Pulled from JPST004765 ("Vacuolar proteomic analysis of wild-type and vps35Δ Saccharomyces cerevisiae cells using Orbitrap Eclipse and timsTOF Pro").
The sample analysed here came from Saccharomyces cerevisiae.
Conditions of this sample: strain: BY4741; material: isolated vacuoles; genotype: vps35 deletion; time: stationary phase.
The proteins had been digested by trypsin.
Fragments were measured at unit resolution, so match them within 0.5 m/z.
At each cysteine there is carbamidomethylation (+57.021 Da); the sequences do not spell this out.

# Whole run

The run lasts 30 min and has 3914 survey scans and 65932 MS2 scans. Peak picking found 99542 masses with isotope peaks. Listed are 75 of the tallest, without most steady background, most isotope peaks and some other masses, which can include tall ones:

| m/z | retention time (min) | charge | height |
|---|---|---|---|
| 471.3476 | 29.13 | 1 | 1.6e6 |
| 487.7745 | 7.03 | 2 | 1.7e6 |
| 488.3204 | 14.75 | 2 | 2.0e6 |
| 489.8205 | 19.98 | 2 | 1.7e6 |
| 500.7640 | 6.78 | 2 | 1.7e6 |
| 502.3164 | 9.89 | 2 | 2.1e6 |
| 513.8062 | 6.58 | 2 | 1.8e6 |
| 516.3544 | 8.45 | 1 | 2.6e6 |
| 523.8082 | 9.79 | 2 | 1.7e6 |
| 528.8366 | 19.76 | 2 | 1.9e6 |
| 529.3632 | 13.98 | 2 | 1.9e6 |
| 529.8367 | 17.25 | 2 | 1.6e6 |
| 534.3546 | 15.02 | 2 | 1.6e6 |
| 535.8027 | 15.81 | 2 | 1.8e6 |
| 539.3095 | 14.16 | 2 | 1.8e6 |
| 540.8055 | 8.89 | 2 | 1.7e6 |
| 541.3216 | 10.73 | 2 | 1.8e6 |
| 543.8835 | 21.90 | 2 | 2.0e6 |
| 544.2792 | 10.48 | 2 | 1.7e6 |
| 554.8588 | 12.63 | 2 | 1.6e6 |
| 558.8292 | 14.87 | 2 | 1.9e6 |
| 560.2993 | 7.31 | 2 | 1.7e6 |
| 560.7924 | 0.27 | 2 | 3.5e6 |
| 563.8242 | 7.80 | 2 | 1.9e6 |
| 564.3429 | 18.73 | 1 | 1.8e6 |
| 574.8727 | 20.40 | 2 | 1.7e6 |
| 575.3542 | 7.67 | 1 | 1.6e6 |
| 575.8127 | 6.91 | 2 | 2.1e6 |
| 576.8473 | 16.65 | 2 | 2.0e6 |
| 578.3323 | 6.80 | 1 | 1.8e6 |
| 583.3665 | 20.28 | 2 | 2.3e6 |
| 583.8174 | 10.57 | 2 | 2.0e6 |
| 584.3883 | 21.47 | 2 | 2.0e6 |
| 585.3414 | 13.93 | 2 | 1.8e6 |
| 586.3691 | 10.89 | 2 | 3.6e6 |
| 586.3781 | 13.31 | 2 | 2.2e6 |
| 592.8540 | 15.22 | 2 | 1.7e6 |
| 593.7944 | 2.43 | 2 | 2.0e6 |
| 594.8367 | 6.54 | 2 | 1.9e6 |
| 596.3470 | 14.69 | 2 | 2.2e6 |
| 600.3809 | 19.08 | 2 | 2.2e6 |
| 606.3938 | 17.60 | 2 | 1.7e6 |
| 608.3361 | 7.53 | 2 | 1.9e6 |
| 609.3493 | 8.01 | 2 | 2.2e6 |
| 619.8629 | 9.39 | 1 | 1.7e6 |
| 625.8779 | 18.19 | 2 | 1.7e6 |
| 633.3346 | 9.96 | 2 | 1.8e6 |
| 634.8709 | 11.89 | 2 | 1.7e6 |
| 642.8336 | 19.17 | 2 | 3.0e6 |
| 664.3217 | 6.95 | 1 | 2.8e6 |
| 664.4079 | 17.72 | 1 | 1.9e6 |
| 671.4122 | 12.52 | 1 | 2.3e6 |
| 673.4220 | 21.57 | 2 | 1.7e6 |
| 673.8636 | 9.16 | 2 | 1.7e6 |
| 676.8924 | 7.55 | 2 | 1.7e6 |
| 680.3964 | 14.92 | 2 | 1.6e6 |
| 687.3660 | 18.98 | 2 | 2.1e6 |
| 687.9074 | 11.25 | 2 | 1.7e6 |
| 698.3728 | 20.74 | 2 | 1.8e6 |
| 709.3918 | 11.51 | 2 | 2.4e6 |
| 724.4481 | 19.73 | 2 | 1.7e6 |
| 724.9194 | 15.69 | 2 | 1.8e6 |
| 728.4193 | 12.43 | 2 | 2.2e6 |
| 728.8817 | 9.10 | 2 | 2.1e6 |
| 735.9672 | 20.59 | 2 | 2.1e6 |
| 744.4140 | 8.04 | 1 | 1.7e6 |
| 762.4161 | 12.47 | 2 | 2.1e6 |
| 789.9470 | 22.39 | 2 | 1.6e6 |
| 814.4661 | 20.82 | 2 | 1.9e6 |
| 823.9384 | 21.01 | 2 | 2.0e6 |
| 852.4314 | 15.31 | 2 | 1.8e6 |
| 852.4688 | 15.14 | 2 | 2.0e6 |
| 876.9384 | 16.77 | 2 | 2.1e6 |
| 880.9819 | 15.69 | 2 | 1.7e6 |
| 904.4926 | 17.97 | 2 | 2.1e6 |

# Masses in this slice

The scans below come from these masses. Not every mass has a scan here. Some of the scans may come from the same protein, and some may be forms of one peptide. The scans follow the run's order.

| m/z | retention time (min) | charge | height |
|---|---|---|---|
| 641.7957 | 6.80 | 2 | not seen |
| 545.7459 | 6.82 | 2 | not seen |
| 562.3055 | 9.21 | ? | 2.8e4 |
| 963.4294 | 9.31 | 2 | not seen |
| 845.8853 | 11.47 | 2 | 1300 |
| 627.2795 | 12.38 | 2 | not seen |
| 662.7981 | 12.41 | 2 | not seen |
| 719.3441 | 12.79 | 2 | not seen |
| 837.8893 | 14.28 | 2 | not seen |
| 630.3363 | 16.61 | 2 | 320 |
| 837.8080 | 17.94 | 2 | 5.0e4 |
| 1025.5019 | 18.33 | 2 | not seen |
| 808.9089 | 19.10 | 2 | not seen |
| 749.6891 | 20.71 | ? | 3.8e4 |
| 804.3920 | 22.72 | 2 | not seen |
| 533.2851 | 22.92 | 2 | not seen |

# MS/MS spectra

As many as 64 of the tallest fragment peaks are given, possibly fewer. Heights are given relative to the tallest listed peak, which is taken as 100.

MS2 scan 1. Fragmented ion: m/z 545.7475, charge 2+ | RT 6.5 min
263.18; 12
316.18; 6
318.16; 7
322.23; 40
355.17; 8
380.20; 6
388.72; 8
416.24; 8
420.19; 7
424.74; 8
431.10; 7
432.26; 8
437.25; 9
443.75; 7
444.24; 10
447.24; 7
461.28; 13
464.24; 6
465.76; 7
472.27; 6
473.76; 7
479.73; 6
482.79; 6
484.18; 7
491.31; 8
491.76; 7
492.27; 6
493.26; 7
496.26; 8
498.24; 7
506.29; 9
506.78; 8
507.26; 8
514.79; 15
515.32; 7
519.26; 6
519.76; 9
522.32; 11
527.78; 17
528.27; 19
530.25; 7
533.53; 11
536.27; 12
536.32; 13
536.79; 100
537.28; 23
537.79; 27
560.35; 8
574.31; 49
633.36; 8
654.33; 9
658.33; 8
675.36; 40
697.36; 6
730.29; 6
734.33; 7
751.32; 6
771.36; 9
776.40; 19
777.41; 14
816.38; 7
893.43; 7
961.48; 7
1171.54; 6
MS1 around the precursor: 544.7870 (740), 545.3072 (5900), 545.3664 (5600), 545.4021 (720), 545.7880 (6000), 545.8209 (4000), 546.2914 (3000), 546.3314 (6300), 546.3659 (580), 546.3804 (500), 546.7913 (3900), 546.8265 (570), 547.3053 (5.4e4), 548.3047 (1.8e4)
Peaks accounted for: {"322.23": "y2 +FR", "437.25": "y3 +D", "574.31": "y4 +H", "675.36": "y5 +T", "776.40": "y6 +T", "388.72": "y6²⁺", "961.48": "y8 +GQ", "416.24": "b4", "654.33": "b6 +TH", "420.19": "y3-NH3", "658.33": "y5-NH3", "751.32": "b7-H2O", "536.79": "precursor-H2O²⁺"}
Peptide call: EGQTTHDFR (prob. 0.99)
Protein: Pre-mRNA-splicing factor PRP11 (PRP11, Q07350)

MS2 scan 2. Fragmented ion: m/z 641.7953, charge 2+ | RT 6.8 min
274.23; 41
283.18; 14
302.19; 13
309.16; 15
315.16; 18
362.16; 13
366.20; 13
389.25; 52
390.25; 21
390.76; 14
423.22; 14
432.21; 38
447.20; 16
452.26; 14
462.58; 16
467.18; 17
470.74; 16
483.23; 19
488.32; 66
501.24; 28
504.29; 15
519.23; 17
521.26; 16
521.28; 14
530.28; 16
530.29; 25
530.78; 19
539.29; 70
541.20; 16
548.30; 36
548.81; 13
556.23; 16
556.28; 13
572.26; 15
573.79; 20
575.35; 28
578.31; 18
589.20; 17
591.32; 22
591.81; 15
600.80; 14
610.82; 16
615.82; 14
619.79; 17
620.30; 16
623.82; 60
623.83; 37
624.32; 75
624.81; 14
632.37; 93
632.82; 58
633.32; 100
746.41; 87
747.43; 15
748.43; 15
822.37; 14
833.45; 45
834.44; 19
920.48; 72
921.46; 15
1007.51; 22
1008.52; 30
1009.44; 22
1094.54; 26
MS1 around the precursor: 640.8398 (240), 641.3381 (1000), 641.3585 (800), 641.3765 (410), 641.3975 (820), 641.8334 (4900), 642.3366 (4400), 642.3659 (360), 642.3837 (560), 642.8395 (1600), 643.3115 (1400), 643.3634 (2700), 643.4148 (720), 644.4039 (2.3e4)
Peaks accounted for: {"274.23": "y2 +VR", "389.25": "y3 +D", "488.32": "y4 +V", "575.35": "y5 +S", "632.37": "y6 +G", "746.41": "y7 +N", "833.45": "y8 +S", "920.48": "y9 +S", "1007.51": "y10 +S", "504.29": "y10²⁺", "1094.54": "y11 +S", "591.32": "y12²⁺ +S", "432.21": "b5-H2O", "519.23": "b6-H2O", "632.82": "precursor-H2O²⁺", "747.43": "y7 13C", "834.44": "y8 13C", "921.46": "y9 13C"}
Peptide call: TSSSSSNGSVDVR (prob. 0.99)
Protein: Carboxypeptidase Y-deficient protein 8 (PEP8, P40335)

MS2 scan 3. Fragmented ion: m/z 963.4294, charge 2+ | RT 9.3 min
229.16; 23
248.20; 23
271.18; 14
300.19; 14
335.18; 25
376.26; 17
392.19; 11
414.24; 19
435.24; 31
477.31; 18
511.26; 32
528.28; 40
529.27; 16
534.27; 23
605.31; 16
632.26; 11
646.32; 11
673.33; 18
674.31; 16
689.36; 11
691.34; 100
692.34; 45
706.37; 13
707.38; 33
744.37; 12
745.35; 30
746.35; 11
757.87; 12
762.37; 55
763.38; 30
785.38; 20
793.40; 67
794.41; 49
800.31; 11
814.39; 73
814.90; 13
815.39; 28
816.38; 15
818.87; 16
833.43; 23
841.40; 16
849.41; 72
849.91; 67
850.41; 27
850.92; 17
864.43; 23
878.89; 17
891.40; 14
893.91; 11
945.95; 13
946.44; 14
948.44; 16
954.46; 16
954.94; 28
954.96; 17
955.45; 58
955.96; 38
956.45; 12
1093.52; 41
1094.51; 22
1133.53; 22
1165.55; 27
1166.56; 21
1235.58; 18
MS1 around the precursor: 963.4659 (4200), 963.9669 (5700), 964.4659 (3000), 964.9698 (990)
Peaks accounted for: {"248.20": "y2 +TK", "376.26": "y3 +Q", "477.31": "y4 +T", "706.37": "y6 +DN", "793.40": "y7 +S", "864.43": "y8 +A", "1093.52": "y10 +DN", "1235.58": "y12 +AA", "785.38": "y15²⁺ +GNY", "849.41": "y17²⁺ +AG", "229.16": "b2 +DI", "300.19": "b3 +A", "414.24": "b5 +GG", "528.28": "b6 +N", "691.34": "b7 +Y", "762.37": "b8 +A", "833.43": "b9 +A", "948.44": "b10 +D", "1133.53": "b12 +NA", "689.36": "y6-NH3", "511.26": "b6-NH3", "673.33": "b7-H2O", "744.37": "b8-H2O", "745.35": "b8-NH3", "954.46": "precursor-H2O²⁺", "529.27": "b6 13C", "692.34": "b7 13C", "746.35": "b8-NH3 13C", "763.38": "b8 13C", "1094.51": "y10 13C"}
Peptide call: DIAGGNYAADNASDNTQTK (prob. 0.99)
Protein: Carboxypeptidase Y-deficient protein 8 (PEP8, P40335)

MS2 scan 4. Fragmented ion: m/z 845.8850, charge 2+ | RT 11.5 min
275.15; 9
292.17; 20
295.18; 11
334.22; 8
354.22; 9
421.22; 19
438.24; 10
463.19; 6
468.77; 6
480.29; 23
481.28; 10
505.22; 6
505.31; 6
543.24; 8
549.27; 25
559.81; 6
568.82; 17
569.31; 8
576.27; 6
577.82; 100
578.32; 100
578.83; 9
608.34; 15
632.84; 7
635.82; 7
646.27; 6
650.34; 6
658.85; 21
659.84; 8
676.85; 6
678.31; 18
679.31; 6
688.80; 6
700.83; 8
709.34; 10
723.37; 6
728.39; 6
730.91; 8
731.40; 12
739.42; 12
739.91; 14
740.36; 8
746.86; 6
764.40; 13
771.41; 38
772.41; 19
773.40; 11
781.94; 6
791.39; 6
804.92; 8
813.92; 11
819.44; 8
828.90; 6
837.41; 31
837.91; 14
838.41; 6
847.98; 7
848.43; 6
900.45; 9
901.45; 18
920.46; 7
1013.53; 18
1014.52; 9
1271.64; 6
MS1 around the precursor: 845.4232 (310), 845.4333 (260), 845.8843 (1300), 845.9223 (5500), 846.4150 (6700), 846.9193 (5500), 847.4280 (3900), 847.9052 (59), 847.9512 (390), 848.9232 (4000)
Peaks accounted for: {"480.29": "y4", "608.34": "y5 +Q", "771.41": "y6 +Y", "900.45": "y7 +E", "1013.53": "y8 +L", "635.82": "y10²⁺ +QE", "764.40": "y12²⁺ +QE", "292.17": "b2 +YQ", "421.22": "b3 +E", "549.27": "b4 +Q", "678.31": "b5 +E", "791.39": "b6 +L", "920.46": "b7 +E", "463.19": "y4-NH3", "275.15": "b2-NH3", "650.34": "a5", "481.28": "y4 13C", "679.31": "b5 13C", "772.41": "y6 13C", "1014.52": "y8 13C"}
Peptide call: YQEQELEYQSM[+15.9949]VK (prob. 0.99)
Protein: Vacuolar ATPase assembly integral membrane protein VPH2 (VPH2, P32341)

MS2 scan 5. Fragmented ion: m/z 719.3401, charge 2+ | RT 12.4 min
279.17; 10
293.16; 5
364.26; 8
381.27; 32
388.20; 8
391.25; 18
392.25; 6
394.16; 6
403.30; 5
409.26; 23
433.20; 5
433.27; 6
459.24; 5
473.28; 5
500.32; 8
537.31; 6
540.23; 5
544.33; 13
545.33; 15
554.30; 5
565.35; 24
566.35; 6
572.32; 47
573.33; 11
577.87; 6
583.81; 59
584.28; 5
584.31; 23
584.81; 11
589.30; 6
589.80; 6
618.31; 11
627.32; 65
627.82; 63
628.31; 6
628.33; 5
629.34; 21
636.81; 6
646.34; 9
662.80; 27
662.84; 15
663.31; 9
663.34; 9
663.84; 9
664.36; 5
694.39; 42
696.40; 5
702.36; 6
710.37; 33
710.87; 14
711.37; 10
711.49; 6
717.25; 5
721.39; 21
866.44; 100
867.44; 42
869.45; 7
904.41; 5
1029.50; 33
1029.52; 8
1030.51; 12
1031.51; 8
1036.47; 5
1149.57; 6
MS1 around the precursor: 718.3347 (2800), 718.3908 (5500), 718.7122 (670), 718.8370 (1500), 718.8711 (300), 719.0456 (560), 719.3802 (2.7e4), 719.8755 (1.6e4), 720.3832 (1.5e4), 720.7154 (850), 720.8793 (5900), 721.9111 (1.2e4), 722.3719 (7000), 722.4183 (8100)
Peaks accounted for: {"565.35": "y4", "694.39": "y5 +E", "866.44": "y7 +GD", "1029.50": "y8 +Y", "583.81": "y9²⁺ +H", "627.32": "y10²⁺ +S", "662.80": "y11²⁺ +A", "409.26": "b4", "572.32": "b5 +Y", "629.34": "b6 +G", "1036.47": "b9 +DEY", "618.31": "y10-H2O²⁺", "391.25": "b4-H2O", "554.30": "b5-H2O", "381.27": "a4", "544.33": "a5", "710.37": "precursor-H2O²⁺", "566.35": "y4 13C", "573.33": "b5 13C", "867.44": "y7 13C"}
Peptide call: LASHYGDEYINR (prob. 0.99)
Protein: C-8 sterol isomerase ERG2 (ERG2, P32352)

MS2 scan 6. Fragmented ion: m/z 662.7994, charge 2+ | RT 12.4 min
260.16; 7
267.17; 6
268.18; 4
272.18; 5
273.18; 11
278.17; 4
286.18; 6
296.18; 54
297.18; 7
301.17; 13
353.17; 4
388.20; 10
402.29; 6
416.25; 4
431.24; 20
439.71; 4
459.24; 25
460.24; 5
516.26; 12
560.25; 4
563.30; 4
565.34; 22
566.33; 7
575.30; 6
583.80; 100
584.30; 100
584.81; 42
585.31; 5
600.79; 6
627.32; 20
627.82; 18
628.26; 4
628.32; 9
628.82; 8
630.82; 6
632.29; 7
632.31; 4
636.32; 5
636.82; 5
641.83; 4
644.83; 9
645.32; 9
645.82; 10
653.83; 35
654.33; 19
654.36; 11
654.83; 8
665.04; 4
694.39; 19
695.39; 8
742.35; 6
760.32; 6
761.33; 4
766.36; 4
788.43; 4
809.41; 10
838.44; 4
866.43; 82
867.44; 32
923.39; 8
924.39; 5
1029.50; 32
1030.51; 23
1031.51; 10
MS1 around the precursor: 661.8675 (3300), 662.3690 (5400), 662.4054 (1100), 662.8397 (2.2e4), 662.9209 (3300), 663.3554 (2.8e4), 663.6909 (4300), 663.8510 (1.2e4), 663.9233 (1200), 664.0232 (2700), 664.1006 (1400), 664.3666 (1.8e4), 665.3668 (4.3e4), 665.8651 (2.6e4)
Compared with scan 5, the neutral mass is about 113.08 Da lighter. Shared peaks include scan 5's y4, y5, y7, y8, y9²⁺ and y10²⁺. Moved by the same mass: scan 5's b4 to 296.18 (b3 here), b5 to 459.24 (b4 here), b6 to 516.26 (b5 here), b9 to 923.39 (b8 here).
Peaks accounted for: {"402.29": "y3 +INR", "565.34": "y4 +Y", "694.39": "y5 +E", "809.41": "y6 +D", "866.43": "y7 +G", "1029.50": "y8 +Y", "583.80": "y9²⁺ +H", "627.32": "y10²⁺ +S", "296.18": "b3 +ASH", "459.24": "b4 +Y", "516.26": "b5 +G", "760.32": "b7 +DE", "923.39": "b8 +Y", "272.18": "y2-NH3", "278.17": "b3-H2O", "742.35": "b7-H2O", "431.24": "a4", "653.83": "precursor-H2O²⁺", "460.24": "b4 13C", "566.33": "y4 13C", "695.39": "y5 13C", "867.44": "y7 13C", "924.39": "b8 13C", "1030.51": "y8 13C"}
Peptide call: ASHYGDEYINR (prob. 0.99)
Protein: C-8 sterol isomerase ERG2 (ERG2, P32352)

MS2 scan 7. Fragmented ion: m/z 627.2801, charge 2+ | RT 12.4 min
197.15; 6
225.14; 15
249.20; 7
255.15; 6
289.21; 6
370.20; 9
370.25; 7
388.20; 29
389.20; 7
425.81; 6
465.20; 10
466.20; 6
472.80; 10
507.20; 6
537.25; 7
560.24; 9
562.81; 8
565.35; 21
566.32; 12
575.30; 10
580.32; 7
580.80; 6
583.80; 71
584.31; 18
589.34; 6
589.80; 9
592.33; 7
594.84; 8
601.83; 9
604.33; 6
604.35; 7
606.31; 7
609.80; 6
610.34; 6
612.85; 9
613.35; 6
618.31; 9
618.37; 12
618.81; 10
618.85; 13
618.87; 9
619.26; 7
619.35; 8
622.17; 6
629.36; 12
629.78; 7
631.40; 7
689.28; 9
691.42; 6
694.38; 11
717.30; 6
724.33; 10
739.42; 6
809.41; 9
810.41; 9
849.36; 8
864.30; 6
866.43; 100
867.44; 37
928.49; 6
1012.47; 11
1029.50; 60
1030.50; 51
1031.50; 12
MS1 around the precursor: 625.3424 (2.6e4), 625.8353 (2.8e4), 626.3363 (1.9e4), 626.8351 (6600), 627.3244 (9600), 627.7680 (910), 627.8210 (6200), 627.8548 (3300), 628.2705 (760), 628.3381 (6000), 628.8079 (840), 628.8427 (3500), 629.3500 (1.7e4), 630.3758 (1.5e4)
Relative to scan 6, the neutral mass is about 71.04 Da lighter. The peaks in common include that scan's y4, y5, y6, y7, y8 and y9²⁺. Moved by the same mass: that scan's b3 to 225.14 (b2 here), b4 to 388.20 (b3 here), b7 to 689.28 (b6 here).
Peaks accounted for: {"289.21": "y2 +NR", "565.35": "y4 +YI", "694.38": "y5 +E", "809.41": "y6 +D", "866.43": "y7 +G", "1029.50": "y8 +Y", "583.80": "y9²⁺ +H", "225.14": "b2 +SH", "388.20": "b3 +Y", "560.24": "b5 +GD", "689.28": "b6 +E", "849.36": "y7-NH3", "1012.47": "y8-NH3", "370.20": "b3-H2O", "197.15": "a2", "618.37": "precursor-H2O²⁺", "389.20": "b3 13C", "867.44": "y7 13C"}
Peptide call: SHYGDEYINR (prob. 0.99)
Protein: C-8 sterol isomerase ERG2 (ERG2, P32352)

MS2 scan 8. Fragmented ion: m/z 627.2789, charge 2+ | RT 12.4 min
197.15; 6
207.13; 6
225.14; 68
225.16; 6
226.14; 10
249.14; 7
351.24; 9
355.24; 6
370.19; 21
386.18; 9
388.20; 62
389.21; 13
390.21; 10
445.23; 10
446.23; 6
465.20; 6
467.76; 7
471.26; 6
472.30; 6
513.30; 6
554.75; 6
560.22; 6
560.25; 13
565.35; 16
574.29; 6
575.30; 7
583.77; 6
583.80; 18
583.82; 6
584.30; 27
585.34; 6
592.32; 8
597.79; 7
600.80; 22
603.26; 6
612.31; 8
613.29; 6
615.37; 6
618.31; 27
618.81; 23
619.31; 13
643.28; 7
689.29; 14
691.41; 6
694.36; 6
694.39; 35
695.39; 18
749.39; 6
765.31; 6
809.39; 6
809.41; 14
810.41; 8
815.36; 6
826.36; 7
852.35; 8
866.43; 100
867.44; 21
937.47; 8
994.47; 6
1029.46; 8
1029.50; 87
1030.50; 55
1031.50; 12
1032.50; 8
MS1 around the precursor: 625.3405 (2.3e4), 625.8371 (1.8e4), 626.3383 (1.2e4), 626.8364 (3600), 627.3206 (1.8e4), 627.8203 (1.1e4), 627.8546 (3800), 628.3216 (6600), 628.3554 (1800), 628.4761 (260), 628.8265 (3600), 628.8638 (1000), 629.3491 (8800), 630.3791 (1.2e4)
Same precursor as scan 7 and at about the same time. Shared peaks include that scan's b5, b6, y4, y5, y6, y7, y8 and y9²⁺.
Peaks accounted for: {"565.35": "y4", "694.39": "y5 +E", "809.41": "y6 +D", "866.43": "y7 +G", "1029.50": "y8 +Y", "583.80": "y9²⁺ +H", "225.14": "b2 +SH", "388.20": "b3 +Y", "445.23": "b4 +G", "560.25": "b5 +D", "689.29": "b6 +E", "852.35": "b7 +Y", "207.13": "b2-H2O", "370.19": "b3-H2O", "197.15": "a2", "937.47": "a8", "618.31": "precursor-H2O²⁺", "389.21": "b3 13C", "695.39": "y5 13C", "810.41": "y6 13C", "867.44": "y7 13C", "1030.50": "y8 13C"}
Peptide call: SHYGDEYINR (prob. 0.99)
Protein: C-8 sterol isomerase ERG2 (ERG2, P32352)

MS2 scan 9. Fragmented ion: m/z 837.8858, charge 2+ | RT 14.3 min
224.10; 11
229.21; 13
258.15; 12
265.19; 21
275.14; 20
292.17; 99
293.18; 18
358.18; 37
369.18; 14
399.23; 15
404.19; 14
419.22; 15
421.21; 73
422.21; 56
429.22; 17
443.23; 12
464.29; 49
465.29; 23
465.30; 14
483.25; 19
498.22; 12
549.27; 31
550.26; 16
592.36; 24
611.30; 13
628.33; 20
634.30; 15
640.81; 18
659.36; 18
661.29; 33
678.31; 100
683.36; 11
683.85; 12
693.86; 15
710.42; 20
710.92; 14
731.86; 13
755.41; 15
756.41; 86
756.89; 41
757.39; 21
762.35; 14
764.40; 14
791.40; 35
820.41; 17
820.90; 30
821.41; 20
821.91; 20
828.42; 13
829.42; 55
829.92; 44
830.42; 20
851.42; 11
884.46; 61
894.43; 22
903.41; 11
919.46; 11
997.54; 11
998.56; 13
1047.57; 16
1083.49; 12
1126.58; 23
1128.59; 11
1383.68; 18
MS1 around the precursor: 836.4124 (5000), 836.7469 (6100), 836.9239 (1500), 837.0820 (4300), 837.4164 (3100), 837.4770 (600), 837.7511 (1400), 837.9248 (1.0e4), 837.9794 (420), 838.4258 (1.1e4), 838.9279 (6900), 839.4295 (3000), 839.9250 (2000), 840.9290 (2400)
Against scan 4, this peptide measures about 16.00 Da lighter. The peaks in common include scan 4's b2, b3, b4, b5 and b6. Moved by the same mass: scan 4's y4 to 464.29, y5 to 592.36, y6 to 755.41, y7 to 884.46, y8 to 997.54.
Peaks accounted for: {"464.29": "y4", "592.36": "y5 +Q", "755.41": "y6 +Y", "884.46": "y7 +E", "997.54": "y8 +L", "1126.58": "y9 +E", "1383.68": "y11 +EQ", "756.41": "y12²⁺ +Q", "292.17": "b2 +YQ", "421.21": "b3 +E", "549.27": "b4 +Q", "678.31": "b5 +E", "791.40": "b6 +L", "1083.49": "b8 +EY", "229.21": "y2-NH3", "275.14": "b2-NH3", "404.19": "b3-NH3", "661.29": "b5-NH3", "903.41": "b7-NH3"}
Peptide call: YQEQELEYQSMVK (prob. 0.99)
Protein: Vacuolar ATPase assembly integral membrane protein VPH2 (VPH2, P32341)

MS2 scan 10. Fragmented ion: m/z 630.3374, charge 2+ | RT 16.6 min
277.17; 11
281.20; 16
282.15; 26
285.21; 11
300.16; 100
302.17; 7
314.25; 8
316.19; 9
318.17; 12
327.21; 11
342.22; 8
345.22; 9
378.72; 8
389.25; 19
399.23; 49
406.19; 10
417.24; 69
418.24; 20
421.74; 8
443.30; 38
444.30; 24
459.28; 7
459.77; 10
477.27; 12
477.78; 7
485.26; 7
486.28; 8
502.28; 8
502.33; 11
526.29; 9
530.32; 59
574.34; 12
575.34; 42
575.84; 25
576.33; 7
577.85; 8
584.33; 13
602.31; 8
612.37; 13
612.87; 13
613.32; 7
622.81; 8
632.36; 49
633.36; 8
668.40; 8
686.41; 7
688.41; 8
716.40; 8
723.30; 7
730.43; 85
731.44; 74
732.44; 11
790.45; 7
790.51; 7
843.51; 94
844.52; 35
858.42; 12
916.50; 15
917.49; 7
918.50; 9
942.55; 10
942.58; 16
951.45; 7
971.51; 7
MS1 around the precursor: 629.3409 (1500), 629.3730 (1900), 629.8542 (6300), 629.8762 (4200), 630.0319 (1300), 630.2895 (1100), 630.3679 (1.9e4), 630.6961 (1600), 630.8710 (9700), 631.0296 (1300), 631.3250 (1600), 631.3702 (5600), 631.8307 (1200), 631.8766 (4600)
Peaks accounted for: {"345.22": "y3 +GLR", "459.28": "y4 +N", "730.43": "y6 +DR", "843.51": "y7 +I", "417.24": "b4", "530.32": "b5 +I", "327.21": "y3-H2O", "399.23": "b4-H2O", "389.25": "a4", "502.28": "a5", "418.24": "b4 13C", "844.52": "y7 13C"}
Peptide call: TDSIIDRNGLR (prob. 0.40)
Protein: Inner kinetochore subunit MIF2 (MIF2, P35201), if the peptide is right

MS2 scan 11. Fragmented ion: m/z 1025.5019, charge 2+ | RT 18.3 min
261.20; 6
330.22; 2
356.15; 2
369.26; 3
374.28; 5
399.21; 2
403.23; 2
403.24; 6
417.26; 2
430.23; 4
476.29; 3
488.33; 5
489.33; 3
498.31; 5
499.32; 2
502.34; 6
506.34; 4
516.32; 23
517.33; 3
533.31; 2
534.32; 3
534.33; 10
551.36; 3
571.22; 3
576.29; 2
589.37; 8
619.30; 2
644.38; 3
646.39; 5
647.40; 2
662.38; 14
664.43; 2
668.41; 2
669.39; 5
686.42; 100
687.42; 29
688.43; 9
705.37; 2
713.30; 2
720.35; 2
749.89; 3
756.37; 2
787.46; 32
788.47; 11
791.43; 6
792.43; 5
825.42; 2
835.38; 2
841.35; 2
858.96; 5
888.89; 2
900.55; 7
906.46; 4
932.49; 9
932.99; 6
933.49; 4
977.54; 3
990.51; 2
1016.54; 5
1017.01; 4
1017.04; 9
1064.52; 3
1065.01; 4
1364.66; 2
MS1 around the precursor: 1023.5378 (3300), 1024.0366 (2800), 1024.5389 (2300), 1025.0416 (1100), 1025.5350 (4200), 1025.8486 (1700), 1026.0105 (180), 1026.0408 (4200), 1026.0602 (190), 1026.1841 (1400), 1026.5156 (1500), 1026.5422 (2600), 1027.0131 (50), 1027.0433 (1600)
Peaks accounted for: {"261.20": "y2 +NK", "374.28": "y3 +I", "502.34": "y4 +Q", "589.37": "y5 +S", "686.42": "y6 +P", "787.46": "y7 +T", "900.55": "y8 +L", "858.96": "y15²⁺", "932.49": "y16²⁺ +F", "534.33": "b5", "662.38": "b6 +Q", "791.43": "b7 +E", "906.46": "b8 +D", "1364.66": "b12", "668.41": "y6-H2O", "669.39": "y6-NH3", "403.24": "b4-H2O", "516.32": "b5-H2O", "644.38": "b6-H2O", "506.34": "a5", "1016.54": "precursor-H2O²⁺", "687.42": "y6 13C", "788.47": "y7 13C"}
Peptide call: SVFSLQEDDELTPSQINK (prob. 0.99)
Protein: Vacuolar ATPase assembly integral membrane protein VPH2 (VPH2, P32341)

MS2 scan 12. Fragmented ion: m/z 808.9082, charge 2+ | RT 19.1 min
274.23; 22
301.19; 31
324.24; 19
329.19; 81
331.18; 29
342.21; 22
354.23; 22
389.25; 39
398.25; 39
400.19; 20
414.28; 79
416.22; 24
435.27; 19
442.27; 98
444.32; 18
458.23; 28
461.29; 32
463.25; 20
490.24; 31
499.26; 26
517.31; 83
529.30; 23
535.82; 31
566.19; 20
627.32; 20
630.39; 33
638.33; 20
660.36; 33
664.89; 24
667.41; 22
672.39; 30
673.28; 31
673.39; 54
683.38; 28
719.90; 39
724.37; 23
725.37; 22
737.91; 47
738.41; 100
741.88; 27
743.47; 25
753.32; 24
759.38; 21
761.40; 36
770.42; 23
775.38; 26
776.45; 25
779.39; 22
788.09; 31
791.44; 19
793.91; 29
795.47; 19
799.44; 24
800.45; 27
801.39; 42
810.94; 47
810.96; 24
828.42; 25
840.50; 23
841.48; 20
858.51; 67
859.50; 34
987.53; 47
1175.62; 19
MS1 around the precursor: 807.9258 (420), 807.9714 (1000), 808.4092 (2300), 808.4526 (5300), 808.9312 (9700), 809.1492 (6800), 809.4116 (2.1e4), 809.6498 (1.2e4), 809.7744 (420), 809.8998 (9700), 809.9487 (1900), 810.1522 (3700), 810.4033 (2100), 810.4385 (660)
Peaks accounted for: {"274.23": "y2 +VR", "389.25": "y3 +D", "517.31": "y4 +Q", "743.47": "y6 +LL", "858.51": "y7 +D", "987.53": "y8 +E", "1175.62": "y10 +ST", "673.39": "y12²⁺ +GL", "737.91": "y13²⁺ +E", "329.19": "b4", "442.27": "b5 +L", "529.30": "b6 +S", "759.38": "b8 +TE", "499.26": "y4-H2O", "840.50": "y7-H2O", "301.19": "a4", "414.28": "a5", "630.39": "y5 or b7", "859.50": "y7 13C"}
Peptide call: AAEGLSTEDLLQDVR (prob. 0.99)
Protein: C-8 sterol isomerase ERG2 (ERG2, P32352)

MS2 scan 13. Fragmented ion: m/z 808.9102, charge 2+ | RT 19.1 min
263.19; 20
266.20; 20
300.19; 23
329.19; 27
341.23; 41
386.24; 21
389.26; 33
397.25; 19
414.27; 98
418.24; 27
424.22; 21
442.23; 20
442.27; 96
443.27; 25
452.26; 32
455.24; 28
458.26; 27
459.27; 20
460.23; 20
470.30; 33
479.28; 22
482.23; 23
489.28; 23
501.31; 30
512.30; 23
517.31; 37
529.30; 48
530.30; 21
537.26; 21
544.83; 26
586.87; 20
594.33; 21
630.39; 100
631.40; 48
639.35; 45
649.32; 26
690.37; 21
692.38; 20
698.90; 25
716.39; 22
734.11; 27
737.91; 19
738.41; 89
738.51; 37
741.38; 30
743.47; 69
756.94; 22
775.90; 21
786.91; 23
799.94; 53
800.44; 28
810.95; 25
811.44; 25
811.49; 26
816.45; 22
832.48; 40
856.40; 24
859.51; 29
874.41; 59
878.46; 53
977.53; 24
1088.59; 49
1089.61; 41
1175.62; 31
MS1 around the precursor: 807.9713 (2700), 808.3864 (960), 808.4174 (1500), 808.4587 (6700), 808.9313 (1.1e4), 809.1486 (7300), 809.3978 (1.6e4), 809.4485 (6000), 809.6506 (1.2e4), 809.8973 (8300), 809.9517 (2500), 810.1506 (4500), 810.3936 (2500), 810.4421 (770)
The same precursor as scan 12 and at about the same time. Recurring here: scan 12's b4, b5, b6, y3, y4, y6, y10 and y13²⁺.
Peaks accounted for: {"389.26": "y3 +DVR", "517.31": "y4 +Q", "630.39": "y5 +L", "743.47": "y6 +L", "1088.59": "y9 +TED", "544.83": "y9²⁺", "1175.62": "y10 +S", "737.91": "y13²⁺ +EGL", "329.19": "b4", "442.27": "b5 +L", "529.30": "b6 +S", "874.41": "b9 +TED", "424.22": "b5-H2O", "741.38": "b8-H2O", "856.40": "b9-H2O", "414.27": "a5", "501.31": "a6", "799.94": "precursor-H2O²⁺", "443.27": "b5 13C", "530.30": "b6 13C", "631.40": "y5 13C", "1089.61": "y9 13C"}
Peptide call: AAEGLSTEDLLQDVR (prob. 0.99)
Protein: C-8 sterol isomerase ERG2 (ERG2, P32352)

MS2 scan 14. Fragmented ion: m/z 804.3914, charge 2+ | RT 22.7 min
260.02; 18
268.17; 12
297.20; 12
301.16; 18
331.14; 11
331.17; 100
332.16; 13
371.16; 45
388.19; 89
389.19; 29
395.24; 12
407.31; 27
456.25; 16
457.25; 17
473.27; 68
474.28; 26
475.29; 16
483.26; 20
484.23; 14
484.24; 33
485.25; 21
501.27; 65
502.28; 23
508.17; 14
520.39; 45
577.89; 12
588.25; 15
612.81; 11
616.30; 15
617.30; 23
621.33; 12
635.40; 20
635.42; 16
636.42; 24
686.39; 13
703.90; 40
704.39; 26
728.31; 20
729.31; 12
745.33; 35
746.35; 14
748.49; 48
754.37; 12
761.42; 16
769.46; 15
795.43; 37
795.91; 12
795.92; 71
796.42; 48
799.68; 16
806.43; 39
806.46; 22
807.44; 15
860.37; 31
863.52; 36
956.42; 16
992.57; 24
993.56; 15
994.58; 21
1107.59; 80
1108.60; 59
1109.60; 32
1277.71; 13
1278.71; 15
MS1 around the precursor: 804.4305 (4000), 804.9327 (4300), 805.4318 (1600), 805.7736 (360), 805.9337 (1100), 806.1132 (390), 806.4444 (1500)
Peaks accounted for: {"407.31": "y3 +FLK", "520.39": "y4 +L", "635.40": "y5 +D", "748.49": "y6 +I", "863.52": "y7 +D", "992.57": "y8 +E", "1107.59": "y9 +D", "1277.71": "y11 +GI", "703.90": "y12²⁺ +E", "331.17": "b3 +SNE", "388.19": "b4 +G", "501.27": "b5 +I", "616.30": "b6 +D", "745.33": "b7 +E", "860.37": "b8 +D", "371.16": "b4-NH3", "483.26": "b5-H2O", "484.24": "b5-NH3", "728.31": "b7-NH3", "956.42": "b9-NH3", "473.27": "a5", "588.25": "a6", "795.43": "precursor-H2O²⁺", "389.19": "b4 13C", "502.28": "b5 13C", "729.31": "b7-NH3 13C", "746.35": "b7 13C", "993.56": "y8 13C", "1108.60": "y9 13C"}
Peptide call: SNEGIDEDIDLFLK (prob. 0.99)
Protein: Vacuolar ATPase assembly integral membrane protein VPH2 (VPH2, P32341)

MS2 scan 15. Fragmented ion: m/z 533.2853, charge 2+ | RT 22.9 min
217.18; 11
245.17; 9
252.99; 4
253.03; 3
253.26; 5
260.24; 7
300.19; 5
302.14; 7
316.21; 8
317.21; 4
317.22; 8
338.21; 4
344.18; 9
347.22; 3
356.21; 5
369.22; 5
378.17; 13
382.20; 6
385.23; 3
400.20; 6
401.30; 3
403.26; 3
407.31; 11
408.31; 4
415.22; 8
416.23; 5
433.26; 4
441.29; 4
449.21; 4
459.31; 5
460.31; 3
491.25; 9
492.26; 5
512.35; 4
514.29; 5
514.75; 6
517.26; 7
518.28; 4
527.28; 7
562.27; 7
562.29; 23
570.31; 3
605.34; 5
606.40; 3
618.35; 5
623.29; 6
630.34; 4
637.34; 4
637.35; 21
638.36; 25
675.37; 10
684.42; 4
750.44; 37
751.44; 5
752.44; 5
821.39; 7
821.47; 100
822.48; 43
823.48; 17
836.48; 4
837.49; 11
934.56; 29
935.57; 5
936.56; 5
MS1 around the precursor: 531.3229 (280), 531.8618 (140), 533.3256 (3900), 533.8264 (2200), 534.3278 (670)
Peaks accounted for: {"260.24": "y2 +LK", "407.31": "y3 +F", "637.35": "y5 +DD", "750.44": "y6 +I", "821.47": "y7 +A", "934.56": "y8 +L", "245.17": "b2 +ML", "316.21": "b3 +A", "217.18": "a2", "408.31": "y3 13C", "751.44": "y6 13C", "822.48": "y7 13C", "935.57": "y8 13C"}
Peptide call: MLAIDDFLK (prob. 0.99)
Protein: Inhibitory regulator protein IRA1 (IRA1, P18963)

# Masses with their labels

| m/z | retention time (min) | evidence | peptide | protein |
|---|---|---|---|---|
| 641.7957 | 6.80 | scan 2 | TSSSSSNGSVDVR | PEP8 |
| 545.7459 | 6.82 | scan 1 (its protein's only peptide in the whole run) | EGQTTHDFR | PRP11 (rests on one peptide) |
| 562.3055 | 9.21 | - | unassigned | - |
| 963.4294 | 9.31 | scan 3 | DIAGGNYAADNASDNTQTK | PEP8 |
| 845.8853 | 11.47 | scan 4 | YQEQELEYQSM[+15.9949]VK | VPH2 |
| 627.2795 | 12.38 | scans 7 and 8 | SHYGDEYINR | ERG2 |
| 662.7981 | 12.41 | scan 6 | ASHYGDEYINR | ERG2 |
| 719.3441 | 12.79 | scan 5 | LASHYGDEYINR | ERG2 |
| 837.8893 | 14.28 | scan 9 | YQEQELEYQSMVK | VPH2 |
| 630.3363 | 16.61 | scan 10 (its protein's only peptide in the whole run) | TDSIIDRNGLR (only a guess) | MIF2, if the peptide is right (rests on one peptide) |
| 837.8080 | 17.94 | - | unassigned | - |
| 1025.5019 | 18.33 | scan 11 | SVFSLQEDDELTPSQINK | VPH2 |
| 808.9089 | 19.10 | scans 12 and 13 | AAEGLSTEDLLQDVR | ERG2 |
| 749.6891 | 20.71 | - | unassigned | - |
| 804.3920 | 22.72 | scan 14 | SNEGIDEDIDLFLK | VPH2 |
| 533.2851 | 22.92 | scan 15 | MLAIDDFLK | IRA1 |

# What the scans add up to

- Scans 2 and 3: 2 peptides of Carboxypeptidase Y-deficient protein 8 (PEP8, P40335). These scans cover residues 98-110 and 204-222 of its 379 residues.
- Scans 4, 9, 11 and 14: 3 peptides of Vacuolar ATPase assembly integral membrane protein VPH2 (VPH2, P32341). These scans cover residues 23-36, 96-108 and 112-129 of its 215 residues.
- Scans 5, 6, 7, 8, 12 and 13: 4 peptides of C-8 sterol isomerase ERG2 (ERG2, P32352). These scans cover residues 49-63 and 66-77 of its 222 residues.